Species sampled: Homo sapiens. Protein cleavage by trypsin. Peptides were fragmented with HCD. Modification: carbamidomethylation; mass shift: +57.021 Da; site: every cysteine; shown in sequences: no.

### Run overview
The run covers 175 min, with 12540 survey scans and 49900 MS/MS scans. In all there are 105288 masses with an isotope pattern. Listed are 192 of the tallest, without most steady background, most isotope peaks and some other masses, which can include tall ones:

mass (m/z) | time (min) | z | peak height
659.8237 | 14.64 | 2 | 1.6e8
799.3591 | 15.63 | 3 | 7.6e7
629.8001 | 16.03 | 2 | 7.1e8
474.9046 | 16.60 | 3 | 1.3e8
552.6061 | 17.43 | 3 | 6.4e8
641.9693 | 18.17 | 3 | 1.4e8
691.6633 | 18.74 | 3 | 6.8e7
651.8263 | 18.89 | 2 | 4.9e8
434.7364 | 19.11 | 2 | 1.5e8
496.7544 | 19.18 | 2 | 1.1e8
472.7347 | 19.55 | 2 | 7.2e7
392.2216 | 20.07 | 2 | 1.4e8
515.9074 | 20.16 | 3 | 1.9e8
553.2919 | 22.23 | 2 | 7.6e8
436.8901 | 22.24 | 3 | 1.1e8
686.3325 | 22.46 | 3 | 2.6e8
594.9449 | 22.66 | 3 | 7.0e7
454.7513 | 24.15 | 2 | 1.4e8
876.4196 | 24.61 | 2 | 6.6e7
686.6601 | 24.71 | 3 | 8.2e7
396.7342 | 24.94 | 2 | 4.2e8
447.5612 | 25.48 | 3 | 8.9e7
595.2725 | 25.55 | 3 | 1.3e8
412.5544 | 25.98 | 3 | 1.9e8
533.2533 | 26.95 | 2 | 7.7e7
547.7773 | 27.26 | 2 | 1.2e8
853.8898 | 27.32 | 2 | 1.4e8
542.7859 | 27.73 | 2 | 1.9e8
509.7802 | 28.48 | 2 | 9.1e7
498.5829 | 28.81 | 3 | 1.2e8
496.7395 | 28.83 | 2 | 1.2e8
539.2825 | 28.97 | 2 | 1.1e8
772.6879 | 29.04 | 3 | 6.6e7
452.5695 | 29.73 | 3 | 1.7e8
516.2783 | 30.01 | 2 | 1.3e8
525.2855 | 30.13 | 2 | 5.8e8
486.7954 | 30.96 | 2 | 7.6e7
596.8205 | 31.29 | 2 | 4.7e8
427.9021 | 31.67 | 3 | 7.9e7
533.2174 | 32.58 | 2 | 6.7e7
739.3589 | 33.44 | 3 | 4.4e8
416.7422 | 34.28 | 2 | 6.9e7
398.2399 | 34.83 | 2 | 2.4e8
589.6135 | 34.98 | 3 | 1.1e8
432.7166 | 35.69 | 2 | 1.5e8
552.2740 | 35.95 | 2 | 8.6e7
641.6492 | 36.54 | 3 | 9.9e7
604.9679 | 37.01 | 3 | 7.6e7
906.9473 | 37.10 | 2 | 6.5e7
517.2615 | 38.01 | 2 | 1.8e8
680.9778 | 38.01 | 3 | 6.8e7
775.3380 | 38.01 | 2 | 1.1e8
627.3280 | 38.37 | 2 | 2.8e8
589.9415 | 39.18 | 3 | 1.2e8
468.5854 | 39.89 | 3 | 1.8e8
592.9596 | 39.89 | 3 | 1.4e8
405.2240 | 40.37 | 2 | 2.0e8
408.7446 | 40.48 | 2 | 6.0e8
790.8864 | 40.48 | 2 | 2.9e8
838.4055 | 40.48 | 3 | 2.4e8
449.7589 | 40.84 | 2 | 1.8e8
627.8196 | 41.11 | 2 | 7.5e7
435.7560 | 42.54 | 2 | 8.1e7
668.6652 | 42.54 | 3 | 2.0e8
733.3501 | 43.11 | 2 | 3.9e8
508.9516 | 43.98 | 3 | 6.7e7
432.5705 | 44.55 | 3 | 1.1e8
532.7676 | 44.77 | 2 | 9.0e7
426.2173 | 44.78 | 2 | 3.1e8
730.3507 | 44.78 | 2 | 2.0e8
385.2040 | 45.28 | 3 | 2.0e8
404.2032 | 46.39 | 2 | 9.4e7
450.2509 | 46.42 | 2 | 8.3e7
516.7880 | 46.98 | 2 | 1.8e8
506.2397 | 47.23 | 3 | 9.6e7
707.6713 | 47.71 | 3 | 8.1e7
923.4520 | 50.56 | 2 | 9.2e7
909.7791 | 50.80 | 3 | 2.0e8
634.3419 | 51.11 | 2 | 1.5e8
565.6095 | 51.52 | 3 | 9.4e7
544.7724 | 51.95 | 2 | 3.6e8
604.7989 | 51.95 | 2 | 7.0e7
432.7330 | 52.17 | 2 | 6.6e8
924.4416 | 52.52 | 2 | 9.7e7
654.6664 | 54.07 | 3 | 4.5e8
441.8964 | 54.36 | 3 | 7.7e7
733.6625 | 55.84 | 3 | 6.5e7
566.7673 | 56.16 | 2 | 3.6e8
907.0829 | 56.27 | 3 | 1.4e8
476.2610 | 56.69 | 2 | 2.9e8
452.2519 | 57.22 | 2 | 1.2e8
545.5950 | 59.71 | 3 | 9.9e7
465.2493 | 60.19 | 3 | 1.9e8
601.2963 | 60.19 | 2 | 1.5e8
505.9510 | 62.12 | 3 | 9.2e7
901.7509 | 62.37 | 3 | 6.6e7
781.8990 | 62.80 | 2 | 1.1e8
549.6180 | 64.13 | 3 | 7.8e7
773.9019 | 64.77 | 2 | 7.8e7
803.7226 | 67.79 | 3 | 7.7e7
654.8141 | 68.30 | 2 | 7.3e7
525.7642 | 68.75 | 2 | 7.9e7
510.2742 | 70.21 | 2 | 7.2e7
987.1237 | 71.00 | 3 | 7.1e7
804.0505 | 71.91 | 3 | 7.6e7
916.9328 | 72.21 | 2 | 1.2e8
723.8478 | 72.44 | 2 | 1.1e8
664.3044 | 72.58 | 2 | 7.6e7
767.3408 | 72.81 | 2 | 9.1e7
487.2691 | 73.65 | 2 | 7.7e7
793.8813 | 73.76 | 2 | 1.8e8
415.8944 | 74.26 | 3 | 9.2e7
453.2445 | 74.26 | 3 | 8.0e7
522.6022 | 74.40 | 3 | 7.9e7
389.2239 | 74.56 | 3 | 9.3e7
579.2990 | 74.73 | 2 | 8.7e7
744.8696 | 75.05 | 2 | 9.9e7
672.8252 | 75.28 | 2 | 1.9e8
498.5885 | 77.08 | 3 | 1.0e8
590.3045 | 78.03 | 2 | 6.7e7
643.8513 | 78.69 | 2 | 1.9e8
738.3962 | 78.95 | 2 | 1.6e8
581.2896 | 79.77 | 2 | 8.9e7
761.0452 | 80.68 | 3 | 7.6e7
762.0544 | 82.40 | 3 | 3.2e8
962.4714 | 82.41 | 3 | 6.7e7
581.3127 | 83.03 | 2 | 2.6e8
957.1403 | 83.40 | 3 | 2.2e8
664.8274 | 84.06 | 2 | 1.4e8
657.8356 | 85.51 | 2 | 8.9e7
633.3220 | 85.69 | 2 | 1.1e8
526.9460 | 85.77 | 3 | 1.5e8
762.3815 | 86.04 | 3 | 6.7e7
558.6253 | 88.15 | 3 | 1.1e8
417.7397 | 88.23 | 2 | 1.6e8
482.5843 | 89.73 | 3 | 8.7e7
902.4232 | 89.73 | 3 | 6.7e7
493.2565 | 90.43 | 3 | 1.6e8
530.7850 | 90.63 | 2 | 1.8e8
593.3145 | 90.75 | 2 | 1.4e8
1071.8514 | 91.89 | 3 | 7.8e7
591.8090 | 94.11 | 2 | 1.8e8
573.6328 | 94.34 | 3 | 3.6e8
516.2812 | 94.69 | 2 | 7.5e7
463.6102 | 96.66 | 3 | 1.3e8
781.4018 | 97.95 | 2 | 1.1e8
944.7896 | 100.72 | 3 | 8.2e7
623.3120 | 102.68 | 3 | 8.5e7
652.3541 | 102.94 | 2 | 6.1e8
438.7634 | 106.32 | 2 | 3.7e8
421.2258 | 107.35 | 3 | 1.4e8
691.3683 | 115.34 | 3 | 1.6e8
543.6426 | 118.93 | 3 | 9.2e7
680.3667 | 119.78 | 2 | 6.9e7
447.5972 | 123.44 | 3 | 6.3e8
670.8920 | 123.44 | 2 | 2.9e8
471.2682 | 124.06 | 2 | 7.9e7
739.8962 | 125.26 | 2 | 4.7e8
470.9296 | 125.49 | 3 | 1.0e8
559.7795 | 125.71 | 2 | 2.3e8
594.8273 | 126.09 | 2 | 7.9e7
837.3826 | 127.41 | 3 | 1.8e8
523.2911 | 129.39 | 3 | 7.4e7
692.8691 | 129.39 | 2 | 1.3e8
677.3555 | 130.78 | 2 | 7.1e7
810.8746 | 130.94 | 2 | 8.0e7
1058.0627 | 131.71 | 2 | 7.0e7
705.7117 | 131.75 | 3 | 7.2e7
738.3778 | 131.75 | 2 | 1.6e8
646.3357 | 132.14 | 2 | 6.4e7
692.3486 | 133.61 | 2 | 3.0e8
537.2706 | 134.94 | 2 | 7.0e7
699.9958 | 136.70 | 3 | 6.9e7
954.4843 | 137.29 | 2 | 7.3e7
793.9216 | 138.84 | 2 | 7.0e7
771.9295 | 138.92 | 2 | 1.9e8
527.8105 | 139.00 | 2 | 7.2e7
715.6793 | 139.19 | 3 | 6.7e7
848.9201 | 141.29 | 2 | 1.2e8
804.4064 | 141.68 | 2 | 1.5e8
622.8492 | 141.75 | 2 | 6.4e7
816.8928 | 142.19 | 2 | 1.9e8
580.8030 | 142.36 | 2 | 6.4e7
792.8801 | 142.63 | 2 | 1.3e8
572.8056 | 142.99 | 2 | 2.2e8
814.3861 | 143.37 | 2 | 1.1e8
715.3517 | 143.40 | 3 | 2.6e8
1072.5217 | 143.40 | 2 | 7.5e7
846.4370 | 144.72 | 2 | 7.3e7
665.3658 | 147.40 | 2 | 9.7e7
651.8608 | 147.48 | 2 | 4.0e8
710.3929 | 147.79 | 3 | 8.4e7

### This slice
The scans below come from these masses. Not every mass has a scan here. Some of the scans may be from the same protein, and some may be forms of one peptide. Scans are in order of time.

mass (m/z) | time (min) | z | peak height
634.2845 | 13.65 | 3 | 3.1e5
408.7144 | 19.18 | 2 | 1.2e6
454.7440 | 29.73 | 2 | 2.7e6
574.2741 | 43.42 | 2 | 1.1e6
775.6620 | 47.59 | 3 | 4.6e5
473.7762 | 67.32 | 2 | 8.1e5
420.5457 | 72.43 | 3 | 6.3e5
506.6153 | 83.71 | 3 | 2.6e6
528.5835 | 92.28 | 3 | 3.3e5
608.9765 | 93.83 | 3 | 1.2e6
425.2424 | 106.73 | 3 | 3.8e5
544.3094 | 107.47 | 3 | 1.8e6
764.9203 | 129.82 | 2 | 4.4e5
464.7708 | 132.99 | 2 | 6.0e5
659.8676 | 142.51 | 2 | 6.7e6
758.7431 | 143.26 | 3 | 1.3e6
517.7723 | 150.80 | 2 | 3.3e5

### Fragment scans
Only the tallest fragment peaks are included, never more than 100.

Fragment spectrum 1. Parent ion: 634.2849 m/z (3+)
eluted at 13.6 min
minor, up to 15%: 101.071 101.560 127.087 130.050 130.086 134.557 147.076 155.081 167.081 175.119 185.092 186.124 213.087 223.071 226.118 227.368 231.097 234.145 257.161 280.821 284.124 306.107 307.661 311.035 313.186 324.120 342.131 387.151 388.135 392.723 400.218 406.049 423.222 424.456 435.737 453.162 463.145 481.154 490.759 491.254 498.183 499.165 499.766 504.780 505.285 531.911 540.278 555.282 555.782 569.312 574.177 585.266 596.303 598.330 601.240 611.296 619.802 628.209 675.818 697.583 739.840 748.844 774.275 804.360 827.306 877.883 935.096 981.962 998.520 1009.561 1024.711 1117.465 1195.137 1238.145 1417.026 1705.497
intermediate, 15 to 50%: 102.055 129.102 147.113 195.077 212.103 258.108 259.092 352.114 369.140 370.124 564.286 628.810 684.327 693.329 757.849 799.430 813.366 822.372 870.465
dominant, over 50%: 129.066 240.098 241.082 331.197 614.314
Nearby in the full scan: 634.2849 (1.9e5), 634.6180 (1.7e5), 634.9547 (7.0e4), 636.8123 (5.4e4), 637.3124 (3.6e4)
Match: EQEEEEEQAGKPGEPSK
Reliability: very strong, 99%
Peak assignments: 101.07: Imm-Q | 102.06: a(1) | 127.09: int. PG-CO | 129.07: int. AG | 129.10: y(1)-H2O | 130.09: y(1)-NH3 | 147.11: y(1) | 155.08: int. PG | 167.08: int. PS-H2O | 185.09: int. PS | 186.12: int. GK | 231.10: int. EE-CO | 234.15: y(2) | 240.10: b(2)-H2O | 241.08: b(2)-NH3 | 257.16: int. AGK | 258.11: b(2) | 259.09: int. EE | 284.12: int. PGE | 307.66: y(6)++ | 313.19: y(3)-H2O | 331.20: y(3) | 369.14: b(3)-H2O | 370.12: b(3)-NH3 | 387.15: b(3) | 388.14: int. EEE | 400.22: y(8)++ | 435.74: y(9)++ | 490.76: y(10)-H2O++ | 491.25: y(10)-NH3++ | 498.18: b(4)-H2O | 499.17: b(4)-NH3 | 499.77: y(10)++ | 555.28: y(11)-H2O++ | 564.29: y(11)++ | 596.30: y(6)-H2O | 614.31: y(6) | 619.80: y(12)-H2O++ | 628.21: b(5)-NH3 | 628.81: y(12)++ | 684.33: y(13)-H2O++ | 693.33: y(13)++ | 748.84: y(14)-H2O++ | 757.85: y(14)++ | 774.28: b(6) | 799.43: y(8) | 813.37: y(15)-H2O++ | 822.37: y(15)++ | 870.47: y(9) | 998.52: y(10)

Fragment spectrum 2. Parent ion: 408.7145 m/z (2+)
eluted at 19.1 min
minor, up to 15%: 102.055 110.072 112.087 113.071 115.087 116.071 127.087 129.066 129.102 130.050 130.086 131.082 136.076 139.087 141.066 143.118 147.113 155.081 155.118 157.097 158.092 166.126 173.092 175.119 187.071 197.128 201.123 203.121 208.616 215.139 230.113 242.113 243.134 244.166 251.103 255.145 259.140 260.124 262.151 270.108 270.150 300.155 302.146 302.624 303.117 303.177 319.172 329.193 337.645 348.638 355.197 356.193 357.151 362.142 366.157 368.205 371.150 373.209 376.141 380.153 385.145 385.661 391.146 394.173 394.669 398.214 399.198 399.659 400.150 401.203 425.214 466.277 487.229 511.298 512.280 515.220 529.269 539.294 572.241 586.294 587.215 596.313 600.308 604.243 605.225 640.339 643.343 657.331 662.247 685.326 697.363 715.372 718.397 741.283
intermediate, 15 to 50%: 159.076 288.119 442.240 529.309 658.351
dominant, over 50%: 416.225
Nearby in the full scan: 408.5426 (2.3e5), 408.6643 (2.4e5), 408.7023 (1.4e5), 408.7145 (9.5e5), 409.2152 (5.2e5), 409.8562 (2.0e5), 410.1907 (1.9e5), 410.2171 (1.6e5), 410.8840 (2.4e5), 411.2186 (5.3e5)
Match: TGELPGSR
Reliability: very strong, 99%
Peak assignments: 102.06: Imm-E | 112.09: Imm-R-NH3 | 127.09: int. PG-CO | 131.08: a(2) | 141.07: b(2)-H2O | 155.08: int. PG | 158.09: y(1)-NH3 | 159.08: b(2) | 175.12: y(1) | 187.07: int. GE | 208.62: y(4)++ | 215.14: int. EL-CO | 242.11: int. PGS | 243.13: int. EL | 260.12: a(3) | 262.15: y(2) | 270.11: b(3)-H2O | 288.12: b(3) | 300.16: int. GEL | 302.15: y(3)-NH3 | 319.17: y(3) | 355.20: int. LPGS | 373.21: a(4) | 398.21: y(4)-H2O | 399.20: y(4)-NH3 | 401.20: b(4) | 416.23: y(4) | 511.30: y(5)-H2O | 512.28: y(5)-NH3 | 529.31: y(5) | 640.34: y(6)-H2O | 658.35: y(6) | 697.36: y(7)-H2O | 715.37: y(7)

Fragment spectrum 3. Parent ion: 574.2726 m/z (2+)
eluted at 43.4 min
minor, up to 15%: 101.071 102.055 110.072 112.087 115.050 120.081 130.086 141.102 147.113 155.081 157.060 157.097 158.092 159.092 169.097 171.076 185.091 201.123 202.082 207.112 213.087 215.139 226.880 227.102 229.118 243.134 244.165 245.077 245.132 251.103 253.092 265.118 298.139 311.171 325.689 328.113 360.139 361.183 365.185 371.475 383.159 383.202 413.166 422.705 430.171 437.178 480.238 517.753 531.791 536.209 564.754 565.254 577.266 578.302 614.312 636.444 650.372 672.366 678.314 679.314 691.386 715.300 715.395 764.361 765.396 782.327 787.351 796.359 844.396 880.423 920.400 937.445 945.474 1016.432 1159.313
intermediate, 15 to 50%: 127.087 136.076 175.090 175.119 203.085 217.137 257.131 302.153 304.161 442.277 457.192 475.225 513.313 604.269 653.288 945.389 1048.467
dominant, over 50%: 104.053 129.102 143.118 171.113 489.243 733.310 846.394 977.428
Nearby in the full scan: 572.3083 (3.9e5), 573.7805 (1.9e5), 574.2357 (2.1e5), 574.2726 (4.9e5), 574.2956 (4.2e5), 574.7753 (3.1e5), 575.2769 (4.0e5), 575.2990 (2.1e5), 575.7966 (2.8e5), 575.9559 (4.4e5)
Match: VAMLEENGER
Reliability: very strong, 99%
Peak assignments: 102.06: Imm-E | 104.05: Imm-M | 112.09: Imm-R-NH3 | 143.12: a(2) | 158.09: y(1)-NH3 | 171.11: b(2) | 175.12: y(1) | 302.15: b(3) | 304.16: y(2) | 361.18: y(3) | 475.23: y(4) | 604.27: y(5) | 715.30: y(6)-H2O | 733.31: y(6) | 846.39: y(7) | 977.43: y(8) | 1048.47: y(9)

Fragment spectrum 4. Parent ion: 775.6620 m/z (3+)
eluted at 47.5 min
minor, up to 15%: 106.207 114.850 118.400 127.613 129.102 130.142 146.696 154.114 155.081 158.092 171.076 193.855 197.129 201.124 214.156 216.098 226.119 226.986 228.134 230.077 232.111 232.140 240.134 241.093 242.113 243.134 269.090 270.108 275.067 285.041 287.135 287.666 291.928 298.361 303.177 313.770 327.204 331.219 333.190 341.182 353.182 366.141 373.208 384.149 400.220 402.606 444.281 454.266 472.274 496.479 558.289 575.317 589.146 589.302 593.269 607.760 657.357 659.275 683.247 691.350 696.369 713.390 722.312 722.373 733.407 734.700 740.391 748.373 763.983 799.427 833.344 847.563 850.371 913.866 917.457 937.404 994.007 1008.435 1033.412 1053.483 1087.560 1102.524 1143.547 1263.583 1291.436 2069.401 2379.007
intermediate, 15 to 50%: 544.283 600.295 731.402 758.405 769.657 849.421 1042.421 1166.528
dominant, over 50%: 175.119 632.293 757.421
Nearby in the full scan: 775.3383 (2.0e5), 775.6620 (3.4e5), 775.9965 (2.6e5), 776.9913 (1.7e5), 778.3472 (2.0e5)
Match: QLQECRDEEEASQEEMASR
Reliability: very strong, 99%
Peak assignments: 158.09: y(1)-NH3 | 175.12: y(1) | 214.16: a(2) | 287.14: int. ASQ | 333.19: y(3) | 353.18: b(3)-NH3 | 593.27: y(5) | 659.28: b(5) | 722.31: y(6) | 769.66: precursor-H2O+++ | 833.34: y(7)-NH3 | 850.37: y(7) | 913.87: y(15)++ | 937.40: y(8) | 1008.44: y(9) | 1033.41: y(17)-H2O++ | 1042.42: y(17)++

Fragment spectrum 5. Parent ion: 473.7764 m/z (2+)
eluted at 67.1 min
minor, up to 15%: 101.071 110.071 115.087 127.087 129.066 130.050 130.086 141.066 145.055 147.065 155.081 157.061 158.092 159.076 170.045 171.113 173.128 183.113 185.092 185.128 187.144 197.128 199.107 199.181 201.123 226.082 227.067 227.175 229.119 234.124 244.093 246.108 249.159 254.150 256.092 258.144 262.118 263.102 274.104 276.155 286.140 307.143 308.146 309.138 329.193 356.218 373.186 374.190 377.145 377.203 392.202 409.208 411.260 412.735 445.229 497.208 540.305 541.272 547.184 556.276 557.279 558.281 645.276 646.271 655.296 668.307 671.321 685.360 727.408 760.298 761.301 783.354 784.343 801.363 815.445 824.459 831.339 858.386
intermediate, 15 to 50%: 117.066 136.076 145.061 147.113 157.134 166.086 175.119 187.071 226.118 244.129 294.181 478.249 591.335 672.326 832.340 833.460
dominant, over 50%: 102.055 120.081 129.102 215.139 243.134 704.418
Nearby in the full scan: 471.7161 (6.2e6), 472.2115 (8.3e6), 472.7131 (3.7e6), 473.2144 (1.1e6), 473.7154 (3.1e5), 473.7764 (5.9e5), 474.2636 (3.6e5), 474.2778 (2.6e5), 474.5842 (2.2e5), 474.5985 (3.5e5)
Match: LEIITTEK
Reliability: very strong, 99%
Peak assignments: 102.06: Imm-E | 129.10: y(1)-H2O | 130.09: y(1)-NH3 | 147.11: y(1) | 215.14: a(2) | 243.13: b(2) | 258.14: y(2)-H2O | 276.16: y(2) | 356.22: b(3) | 377.20: y(3) | 445.23: int. ITTE | 478.25: y(4) | 591.34: y(5) | 704.42: y(6) | 815.45: y(7)-H2O | 833.46: y(7)

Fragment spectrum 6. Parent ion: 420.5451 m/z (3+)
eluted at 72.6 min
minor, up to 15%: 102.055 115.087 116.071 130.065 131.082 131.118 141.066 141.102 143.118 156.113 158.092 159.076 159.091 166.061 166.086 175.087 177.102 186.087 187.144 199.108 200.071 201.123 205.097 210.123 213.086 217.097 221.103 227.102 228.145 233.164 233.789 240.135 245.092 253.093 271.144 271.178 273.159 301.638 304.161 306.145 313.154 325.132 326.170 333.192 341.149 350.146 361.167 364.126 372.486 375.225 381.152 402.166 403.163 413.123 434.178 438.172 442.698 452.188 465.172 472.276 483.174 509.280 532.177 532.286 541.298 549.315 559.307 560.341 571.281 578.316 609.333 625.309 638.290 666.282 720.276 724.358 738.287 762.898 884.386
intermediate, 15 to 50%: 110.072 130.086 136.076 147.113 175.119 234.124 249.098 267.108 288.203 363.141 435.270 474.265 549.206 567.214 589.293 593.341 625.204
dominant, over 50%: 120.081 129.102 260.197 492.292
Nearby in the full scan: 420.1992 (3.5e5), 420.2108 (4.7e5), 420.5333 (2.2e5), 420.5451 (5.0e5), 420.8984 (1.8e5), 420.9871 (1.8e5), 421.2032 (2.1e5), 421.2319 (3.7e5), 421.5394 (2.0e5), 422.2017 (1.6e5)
Match: EPVATDVGDDLK selected as M+1
Reliability: weak, 45%
Peak assignments: 102.06: a(1) | 129.10: y(1)-H2O | 130.09: y(1)-NH3 | 147.11: y(1) | 199.11: a(2) | 227.10: b(2) | 260.20: y(2) | 326.17: b(3) | 375.23: y(3)

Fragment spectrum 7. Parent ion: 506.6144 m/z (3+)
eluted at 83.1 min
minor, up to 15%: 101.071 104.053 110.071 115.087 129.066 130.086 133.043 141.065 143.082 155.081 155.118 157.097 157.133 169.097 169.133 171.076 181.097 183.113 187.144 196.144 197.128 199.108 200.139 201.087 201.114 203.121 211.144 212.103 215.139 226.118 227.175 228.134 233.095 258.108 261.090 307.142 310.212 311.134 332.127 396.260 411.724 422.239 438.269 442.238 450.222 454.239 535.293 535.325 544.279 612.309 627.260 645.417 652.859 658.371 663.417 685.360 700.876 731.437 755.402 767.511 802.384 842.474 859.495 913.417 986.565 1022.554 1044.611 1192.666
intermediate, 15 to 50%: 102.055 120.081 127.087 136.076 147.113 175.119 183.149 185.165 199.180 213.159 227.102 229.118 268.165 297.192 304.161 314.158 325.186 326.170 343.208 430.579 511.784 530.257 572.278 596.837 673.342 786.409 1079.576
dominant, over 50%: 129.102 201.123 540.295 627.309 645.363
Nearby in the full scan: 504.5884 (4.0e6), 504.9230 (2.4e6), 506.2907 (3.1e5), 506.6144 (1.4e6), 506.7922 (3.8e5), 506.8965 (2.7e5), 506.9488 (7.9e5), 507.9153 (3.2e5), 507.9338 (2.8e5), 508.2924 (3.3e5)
Match: VEPLGPGLKPPEER
Reliability: very strong, 99%
Peak assignments: 102.06: Imm-E | 175.12: y(1) | 201.12: a(2) | 212.10: int. GPG | 229.12: b(2) | 268.17: int. PLG | 304.16: y(2) | 314.16: y(5)++ | 325.19: int. LGPG | 326.17: b(3) | 396.26: int. PGLK | 422.24: int. PLGPG | 430.58: y(12)+++ | 511.78: y(9)++ | 530.26: y(4) | 535.33: int. PLGPGL | 540.30: y(10)++ | 596.84: y(11)++ | 627.31: y(5) | 645.36: y(12)++ | 700.88: y(13)-H2O++ | 755.40: y(6) | 1022.55: y(9) | 1079.58: y(10) | 1192.67: y(11)

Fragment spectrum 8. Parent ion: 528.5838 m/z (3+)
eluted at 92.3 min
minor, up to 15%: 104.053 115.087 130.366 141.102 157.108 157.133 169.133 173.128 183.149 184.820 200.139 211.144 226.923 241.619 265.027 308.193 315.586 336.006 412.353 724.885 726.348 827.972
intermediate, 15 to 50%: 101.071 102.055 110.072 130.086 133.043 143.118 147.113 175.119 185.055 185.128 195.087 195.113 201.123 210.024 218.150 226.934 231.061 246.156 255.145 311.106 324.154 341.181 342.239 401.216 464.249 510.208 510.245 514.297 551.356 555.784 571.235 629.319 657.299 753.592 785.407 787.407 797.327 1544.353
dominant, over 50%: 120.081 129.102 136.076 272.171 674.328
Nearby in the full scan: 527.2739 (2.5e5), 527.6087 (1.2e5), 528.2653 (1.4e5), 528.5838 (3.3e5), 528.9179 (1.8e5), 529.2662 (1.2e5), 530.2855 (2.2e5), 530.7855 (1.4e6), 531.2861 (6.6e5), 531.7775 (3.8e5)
Match: DDDKPPEICLEPR
Reliability: very strong, 99%
Peak assignments: 102.06: Imm-E | 133.04: Imm-C(cam) | 157.11: y(1)-H2O | 175.12: y(1) | 231.06: b(2) | 255.15: y(2)-NH3 | 272.17: y(2) | 324.15: int. PPE | 341.18: int. DKP | 401.22: y(3) | 514.30: y(4) | 555.78: y(9)++ | 571.24: b(5) | 657.30: y(5)-NH3 | 674.33: y(5) | 726.35: y(12)-NH3++ | 787.41: y(6) | 797.33: b(7)

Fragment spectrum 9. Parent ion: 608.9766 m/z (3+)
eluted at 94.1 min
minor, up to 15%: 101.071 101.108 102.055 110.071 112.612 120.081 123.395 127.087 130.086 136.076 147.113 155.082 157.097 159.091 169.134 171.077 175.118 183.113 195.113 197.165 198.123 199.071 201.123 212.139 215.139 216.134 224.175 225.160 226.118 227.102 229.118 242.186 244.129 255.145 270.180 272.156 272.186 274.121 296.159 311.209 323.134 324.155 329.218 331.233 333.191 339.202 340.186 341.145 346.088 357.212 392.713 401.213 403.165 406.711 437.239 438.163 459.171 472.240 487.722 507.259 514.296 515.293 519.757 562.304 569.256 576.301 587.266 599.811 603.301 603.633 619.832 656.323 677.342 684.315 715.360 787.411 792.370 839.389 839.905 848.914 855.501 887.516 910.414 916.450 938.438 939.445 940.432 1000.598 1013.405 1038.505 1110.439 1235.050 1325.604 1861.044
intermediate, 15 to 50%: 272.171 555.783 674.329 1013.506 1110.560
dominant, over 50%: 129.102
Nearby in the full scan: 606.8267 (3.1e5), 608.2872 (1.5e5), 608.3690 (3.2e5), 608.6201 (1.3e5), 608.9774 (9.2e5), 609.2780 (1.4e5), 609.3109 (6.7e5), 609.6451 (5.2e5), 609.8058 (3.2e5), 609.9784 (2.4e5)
Against scan 8, the neutral mass is about 241.18 Da heavier. Shared peaks include scan 8's y(1), y(2), y(3), y(4), y(5), y(6) and y(9)++. Moved by the same mass: scan 8's b(2) to 472.24 (b(4) here), b(7) to 1038.51 (b(9) here).
Match: KLDDDKPPEICLEPR
Reliability: very strong, 99%
Peak assignments: 101.11: a(1) | 102.06: Imm-E | 175.12: y(1) | 195.11: int. PP | 201.12: int. LD-CO | 216.13: int. DK-CO | 224.18: b(2)-H2O | 225.16: b(2)-NH3 | 227.10: int. PE | 229.12: int. LD | 242.19: b(2) | 244.13: int. DK | 255.15: y(2)-NH3 | 272.17: y(2) | 274.12: int. IC | 324.16: int. PPE | 329.22: a(3) | 339.20: b(3)-H2O | 340.19: b(3)-NH3 | 346.09: int. DDD | 357.21: b(3) | 401.21: y(3) | 403.17: int. EIC | 406.71: b(7)++ | 437.24: int. PPEI | 459.17: int. LDDD | 472.24: b(4) | 507.26: y(8)++ | 514.30: y(4) | 519.76: b(9)++ | 555.78: y(9)++ | 569.26: b(5)-H2O | 576.30: b(10)++ | 587.27: b(5) | 603.30: precursor-NH3+++ | 603.63: precursor-NH3+++ isotope | 619.83: y(10)++ | 674.33: y(5) | 677.34: y(11)++ | 715.36: b(6) | 787.41: y(6) | 792.37: y(13)++ | 839.91: y(14)-H2O++ | 848.91: y(14)++ | 916.45: y(7) | 1013.51: y(8) | 1038.51: b(9) | 1110.56: y(9)

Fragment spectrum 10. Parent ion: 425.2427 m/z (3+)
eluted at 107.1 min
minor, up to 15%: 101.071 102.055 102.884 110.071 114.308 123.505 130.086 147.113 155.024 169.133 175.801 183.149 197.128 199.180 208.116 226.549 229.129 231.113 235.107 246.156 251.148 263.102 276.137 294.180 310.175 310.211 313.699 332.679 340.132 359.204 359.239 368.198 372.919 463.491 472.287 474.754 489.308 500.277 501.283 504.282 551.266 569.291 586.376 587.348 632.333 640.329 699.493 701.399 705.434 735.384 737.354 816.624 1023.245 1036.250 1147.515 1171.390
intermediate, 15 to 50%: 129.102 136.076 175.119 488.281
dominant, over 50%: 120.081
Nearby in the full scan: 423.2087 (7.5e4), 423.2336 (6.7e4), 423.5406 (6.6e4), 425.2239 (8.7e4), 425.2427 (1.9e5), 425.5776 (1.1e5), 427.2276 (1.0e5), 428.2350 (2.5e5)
Match: KVDPEALQVFK
Reliability: moderate, 80%
Peak assignments: 101.07: Imm-Q | 102.06: Imm-E | 120.08: Imm-F | 129.10: y(1)-H2O | 130.09: y(1)-NH3 | 147.11: y(1) | 197.13: y(3)++ | 294.18: y(2) | 504.28: y(4)-NH3 | 569.29: b(5) | 640.33: b(6) | 705.43: y(6)

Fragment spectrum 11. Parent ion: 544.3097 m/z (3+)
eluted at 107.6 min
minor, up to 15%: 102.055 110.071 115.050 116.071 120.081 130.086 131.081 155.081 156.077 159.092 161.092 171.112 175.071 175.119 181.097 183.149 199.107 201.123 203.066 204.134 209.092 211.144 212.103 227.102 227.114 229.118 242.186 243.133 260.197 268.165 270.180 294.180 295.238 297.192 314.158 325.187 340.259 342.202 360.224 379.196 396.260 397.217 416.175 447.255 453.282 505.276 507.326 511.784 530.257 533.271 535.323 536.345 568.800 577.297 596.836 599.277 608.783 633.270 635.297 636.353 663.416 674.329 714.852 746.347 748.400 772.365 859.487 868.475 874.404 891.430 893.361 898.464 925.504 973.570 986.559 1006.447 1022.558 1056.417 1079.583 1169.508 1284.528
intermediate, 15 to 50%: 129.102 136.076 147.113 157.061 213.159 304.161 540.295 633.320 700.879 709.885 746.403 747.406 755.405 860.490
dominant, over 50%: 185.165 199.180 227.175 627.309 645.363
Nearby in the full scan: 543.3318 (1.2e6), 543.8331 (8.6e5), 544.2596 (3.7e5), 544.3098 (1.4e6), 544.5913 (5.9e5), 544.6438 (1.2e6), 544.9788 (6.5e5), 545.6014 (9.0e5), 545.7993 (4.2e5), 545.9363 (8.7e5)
Compared with scan 7, the neutral mass is about 113.09 Da heavier. Recurring here: scan 7's y(5)++, y(6), y(9), y(9)++, y(10), y(10)++, y(11)++ and y(12)++. Moved by the same mass: scan 7's b(2) to 342.20 (b(3) here).
Match: LVEPLGPGLKPPEER
Reliability: very strong, 99%
Peak assignments: 102.06: Imm-E | 175.12: y(1) | 185.17: a(2) | 212.10: int. GPG | 213.16: b(2) | 268.17: int. PLG | 304.16: y(2) | 314.16: y(5)++ | 325.19: int. LGPG | 342.20: b(3) | 396.26: int. PGLK | 416.18: y(3)-NH3 | 511.78: y(9)++ | 530.26: y(4) | 535.32: int. PLGPGL | 540.30: y(10)++ | 596.84: y(11)++ | 627.31: y(5) | 636.35: y(12)-H2O++ | 645.36: y(12)++ | 700.88: y(13)-H2O++ | 709.89: y(13)++ | 755.41: y(6) | 925.50: y(8) | 1022.56: y(9) | 1079.58: y(10)

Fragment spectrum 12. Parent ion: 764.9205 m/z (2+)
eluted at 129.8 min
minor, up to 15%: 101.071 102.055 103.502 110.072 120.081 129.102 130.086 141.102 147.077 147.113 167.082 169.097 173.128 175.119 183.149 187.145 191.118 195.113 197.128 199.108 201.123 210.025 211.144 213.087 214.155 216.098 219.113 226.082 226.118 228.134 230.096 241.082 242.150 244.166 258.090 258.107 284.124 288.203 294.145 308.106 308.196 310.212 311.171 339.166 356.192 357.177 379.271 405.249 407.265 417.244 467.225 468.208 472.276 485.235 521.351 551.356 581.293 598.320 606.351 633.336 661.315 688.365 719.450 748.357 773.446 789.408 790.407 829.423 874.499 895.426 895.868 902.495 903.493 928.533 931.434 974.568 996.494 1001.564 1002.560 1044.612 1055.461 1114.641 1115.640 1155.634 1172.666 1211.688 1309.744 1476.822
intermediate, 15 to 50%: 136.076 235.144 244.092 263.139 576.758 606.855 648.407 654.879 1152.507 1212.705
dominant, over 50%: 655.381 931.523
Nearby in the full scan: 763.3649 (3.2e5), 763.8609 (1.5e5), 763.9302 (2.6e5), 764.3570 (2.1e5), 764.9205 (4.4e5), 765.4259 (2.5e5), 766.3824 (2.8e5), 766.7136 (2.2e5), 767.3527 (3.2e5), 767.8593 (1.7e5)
Match: ENIQIPDAPPPIPK
Reliability: very strong, 99%
Peak assignments: 101.07: Imm-Q | 102.06: a(1) | 129.10: y(1)-H2O | 130.09: y(1)-NH3 | 147.11: y(1) | 216.10: a(2) | 226.08: b(2)-H2O | 244.09: b(2) | 244.17: y(2) | 284.12: int. PDA | 308.20: int. PPI | 339.17: b(3)-H2O | 356.19: int. NIQ | 357.18: b(3) | 405.25: int. PPPI | 467.23: b(4)-H2O | 468.21: b(4)-NH3 | 485.24: b(4) | 551.36: y(5) | 581.29: b(5)-NH3 | 598.32: b(5) | 648.41: y(6) | 719.45: y(7) | 931.52: y(9) | 1044.61: y(10) | 1155.63: y(11)-NH3 | 1172.67: y(11)

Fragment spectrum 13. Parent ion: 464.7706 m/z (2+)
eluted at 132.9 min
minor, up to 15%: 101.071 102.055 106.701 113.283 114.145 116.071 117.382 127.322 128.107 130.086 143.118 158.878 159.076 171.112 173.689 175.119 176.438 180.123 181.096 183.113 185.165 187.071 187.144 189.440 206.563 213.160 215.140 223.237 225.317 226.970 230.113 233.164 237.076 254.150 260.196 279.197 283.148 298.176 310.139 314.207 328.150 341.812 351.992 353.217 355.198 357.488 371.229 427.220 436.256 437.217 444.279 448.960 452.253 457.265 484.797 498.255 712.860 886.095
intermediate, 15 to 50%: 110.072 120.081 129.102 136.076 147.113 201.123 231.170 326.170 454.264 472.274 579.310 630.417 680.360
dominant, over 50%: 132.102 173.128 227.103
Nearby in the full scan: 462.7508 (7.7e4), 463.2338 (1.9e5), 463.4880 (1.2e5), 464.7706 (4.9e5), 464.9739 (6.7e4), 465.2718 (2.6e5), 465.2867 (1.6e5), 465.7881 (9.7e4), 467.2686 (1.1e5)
Match: TVLGTPEVL
Reliability: very strong, 99%
Peak assignments: 102.06: Imm-E | 132.10: y(1) | 173.13: a(2) | 183.11: b(2)-H2O | 201.12: b(2) | 213.16: y(2)-H2O | 231.17: y(2) | 310.14: int. TPE-H2O | 314.21: b(3) | 326.17: int. PEV | 328.15: int. TPE | 353.22: b(4)-H2O | 371.23: b(4) | 427.22: int. TPEV | 444.28: a(5) | 454.26: b(5)-H2O | 457.27: y(4) | 472.27: b(5) | 680.36: b(7)-H2O

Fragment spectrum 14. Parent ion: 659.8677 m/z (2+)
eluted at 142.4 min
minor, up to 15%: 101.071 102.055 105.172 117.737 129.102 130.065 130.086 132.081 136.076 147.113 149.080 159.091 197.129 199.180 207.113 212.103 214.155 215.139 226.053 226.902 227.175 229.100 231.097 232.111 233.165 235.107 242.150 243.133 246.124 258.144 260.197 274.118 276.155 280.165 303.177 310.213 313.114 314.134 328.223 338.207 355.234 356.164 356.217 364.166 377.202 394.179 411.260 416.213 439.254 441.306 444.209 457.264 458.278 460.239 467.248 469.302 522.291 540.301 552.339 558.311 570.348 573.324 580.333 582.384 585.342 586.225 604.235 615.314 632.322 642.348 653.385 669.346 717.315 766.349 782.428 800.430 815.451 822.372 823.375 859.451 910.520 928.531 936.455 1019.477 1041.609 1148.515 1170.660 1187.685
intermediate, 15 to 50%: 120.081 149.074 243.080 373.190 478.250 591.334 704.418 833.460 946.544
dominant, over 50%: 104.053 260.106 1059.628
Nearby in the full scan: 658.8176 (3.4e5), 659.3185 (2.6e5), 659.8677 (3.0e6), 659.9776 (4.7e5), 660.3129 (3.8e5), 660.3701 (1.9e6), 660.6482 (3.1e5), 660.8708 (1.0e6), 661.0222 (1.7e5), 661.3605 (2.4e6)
Relative to scan 5, the neutral mass is about 372.18 Da heavier. The peaks in common include that scan's y(1), y(2), y(3), y(4), y(5), y(6) and y(7). Moved by the same mass: scan 5's b(2) to 615.31 (b(5) here).
Match: MQLLEIITTEK
Reliability: very strong, 99%
Peak assignments: 101.07: Imm-Q | 102.06: Imm-E | 104.05: Imm-M | 129.10: y(1)-H2O | 130.09: y(1)-NH3 | 147.11: y(1) | 197.13: int. IT-H2O | 199.18: int. LL-CO | 214.16: int. QL-CO | 215.14: int. IT | 227.18: int. LL | 231.10: int. TE | 232.11: a(2) | 242.15: int. QL | 243.08: b(2)-NH3 | 243.13: int. LE | 258.14: y(2)-H2O | 260.11: b(2) | 276.16: y(2) | 310.21: int. IIT-H2O | 328.22: int. IIT | 338.21: int. LLE-H2O | 355.23: int. QLL | 356.16: b(3)-NH3 | 356.22: int. LLE | 373.19: b(3) | 377.20: y(3) | 457.26: int. EIIT | 460.24: y(4)-H2O | 469.30: int. LLEI | 478.25: y(4) | 573.32: y(5)-H2O | 585.34: y(10)-H2O++ | 591.33: y(5) | 615.31: b(5) | 704.42: y(6) | 815.45: y(7)-H2O | 833.46: y(7) | 928.53: y(8)-H2O | 946.54: y(8) | 1041.61: y(9)-H2O | 1059.63: y(9) | 1170.66: y(10)-NH3 | 1187.69: y(10)

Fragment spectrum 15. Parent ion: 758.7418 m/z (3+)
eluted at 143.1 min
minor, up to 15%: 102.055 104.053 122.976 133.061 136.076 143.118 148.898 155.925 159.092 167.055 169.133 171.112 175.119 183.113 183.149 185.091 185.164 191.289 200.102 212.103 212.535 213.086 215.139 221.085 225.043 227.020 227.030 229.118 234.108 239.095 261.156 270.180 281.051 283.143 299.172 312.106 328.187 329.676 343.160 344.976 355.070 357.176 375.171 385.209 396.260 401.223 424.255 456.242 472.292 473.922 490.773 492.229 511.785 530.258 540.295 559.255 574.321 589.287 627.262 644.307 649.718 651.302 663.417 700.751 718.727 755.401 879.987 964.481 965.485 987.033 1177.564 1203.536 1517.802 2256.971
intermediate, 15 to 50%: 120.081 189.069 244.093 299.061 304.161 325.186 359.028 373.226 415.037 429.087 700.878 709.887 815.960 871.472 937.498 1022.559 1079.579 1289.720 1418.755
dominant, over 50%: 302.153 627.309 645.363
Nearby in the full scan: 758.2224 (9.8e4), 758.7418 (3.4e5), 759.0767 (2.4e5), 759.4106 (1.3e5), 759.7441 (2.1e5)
Relative to scan 11, this peptide measures about 643.30 Da heavier. Shared peaks include that scan's y(5), y(6), y(9), y(9)++, y(10), y(10)++, y(12)++ and y(13)++.
Match: MGLVDQLVEPLGPGLKPPEER
Reliability: very strong, 99%
Peak assignments: 102.06: Imm-E | 104.05: Imm-M | 143.12: int. GL-CO | 171.11: int. GL | 175.12: y(1) | 189.07: b(2) | 212.10: int. GPG | 229.12: int. VE | 244.09: int. DQ | 270.18: int. GLV | 302.15: b(3) | 304.16: y(2) | 325.19: int. LGPG | 328.19: int. LVD | 343.16: int. VDQ | 357.18: int. DQL | 373.23: a(4) | 385.21: int. GLVD | 396.26: int. PGLK | 401.22: b(4) | 456.24: int. LVDQ | 511.79: y(9)++ | 530.26: y(4) | 540.30: y(10)++ | 627.31: y(5) | 644.31: b(6) | 645.36: y(12)++ | 700.88: y(13)-H2O++ | 709.89: y(13)++ | 755.40: y(6) | 815.96: y(15)++ | 871.47: y(16)-NH3++ | 879.99: y(16)++ | 937.50: y(17)++ | 987.03: y(18)++ | 1022.56: y(9) | 1079.58: y(10) | 1289.72: y(12) | 1418.76: y(13)

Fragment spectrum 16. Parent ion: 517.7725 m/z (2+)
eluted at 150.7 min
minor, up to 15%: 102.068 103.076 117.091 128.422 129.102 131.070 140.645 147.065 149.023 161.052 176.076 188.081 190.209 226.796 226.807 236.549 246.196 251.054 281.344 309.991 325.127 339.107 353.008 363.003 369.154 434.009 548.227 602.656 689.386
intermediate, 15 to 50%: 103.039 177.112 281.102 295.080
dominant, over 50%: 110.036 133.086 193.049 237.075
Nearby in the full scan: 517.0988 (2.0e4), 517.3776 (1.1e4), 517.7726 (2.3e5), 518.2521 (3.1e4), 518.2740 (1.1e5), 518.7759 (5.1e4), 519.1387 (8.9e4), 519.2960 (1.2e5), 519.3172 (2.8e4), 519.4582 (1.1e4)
Match: no reliable match

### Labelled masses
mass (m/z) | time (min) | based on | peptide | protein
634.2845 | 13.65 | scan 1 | EQEEEEEQAGKPGEPSK | SRRT
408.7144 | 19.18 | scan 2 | TGELPGSR | PHF24
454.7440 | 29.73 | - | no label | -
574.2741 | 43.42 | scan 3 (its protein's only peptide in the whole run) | VAMLEENGER | NUDCD3 (rests on one peptide)
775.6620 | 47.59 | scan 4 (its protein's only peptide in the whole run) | QLQECRDEEEASQEEMASR | SESN1 (rests on one peptide)
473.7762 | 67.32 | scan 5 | LEIITTEK | HADHA
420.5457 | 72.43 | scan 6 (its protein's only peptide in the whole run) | EPVATDVGDDLK selected as M+1 (only a guess) | SPATA2, if the peptide is right (rests on one peptide)
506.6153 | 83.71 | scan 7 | VEPLGPGLKPPEER | HADHA
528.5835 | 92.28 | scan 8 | DDDKPPEICLEPR | PHF24
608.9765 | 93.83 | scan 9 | KLDDDKPPEICLEPR | PHF24
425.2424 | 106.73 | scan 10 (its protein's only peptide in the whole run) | KVDPEALQVFK (uncertain) | ASB1, if the peptide is right (rests on one peptide)
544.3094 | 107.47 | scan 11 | LVEPLGPGLKPPEER | HADHA
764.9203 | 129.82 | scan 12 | ENIQIPDAPPPIPK | ELMO1
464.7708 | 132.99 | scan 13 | TVLGTPEVL | HADHA
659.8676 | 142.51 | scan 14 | MQLLEIITTEK | HADHA
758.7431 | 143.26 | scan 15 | MGLVDQLVEPLGPGLKPPEER | HADHA
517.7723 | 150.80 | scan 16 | no label | -

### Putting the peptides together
- Scans 2, 8 and 9: 3 peptides of PHD finger protein 24 (PHF24, Q9UPV7). These scans cover residues 37-44 and 110-124 of its 400 residues.
- Scans 5, 7, 11, 13, 14 and 15: 6 peptides of Trifunctional enzyme subunit alpha, mitochondrial (HADHA, P40939). These scans cover residues 167-175, 215-235 and 506-516 of its 763 residues.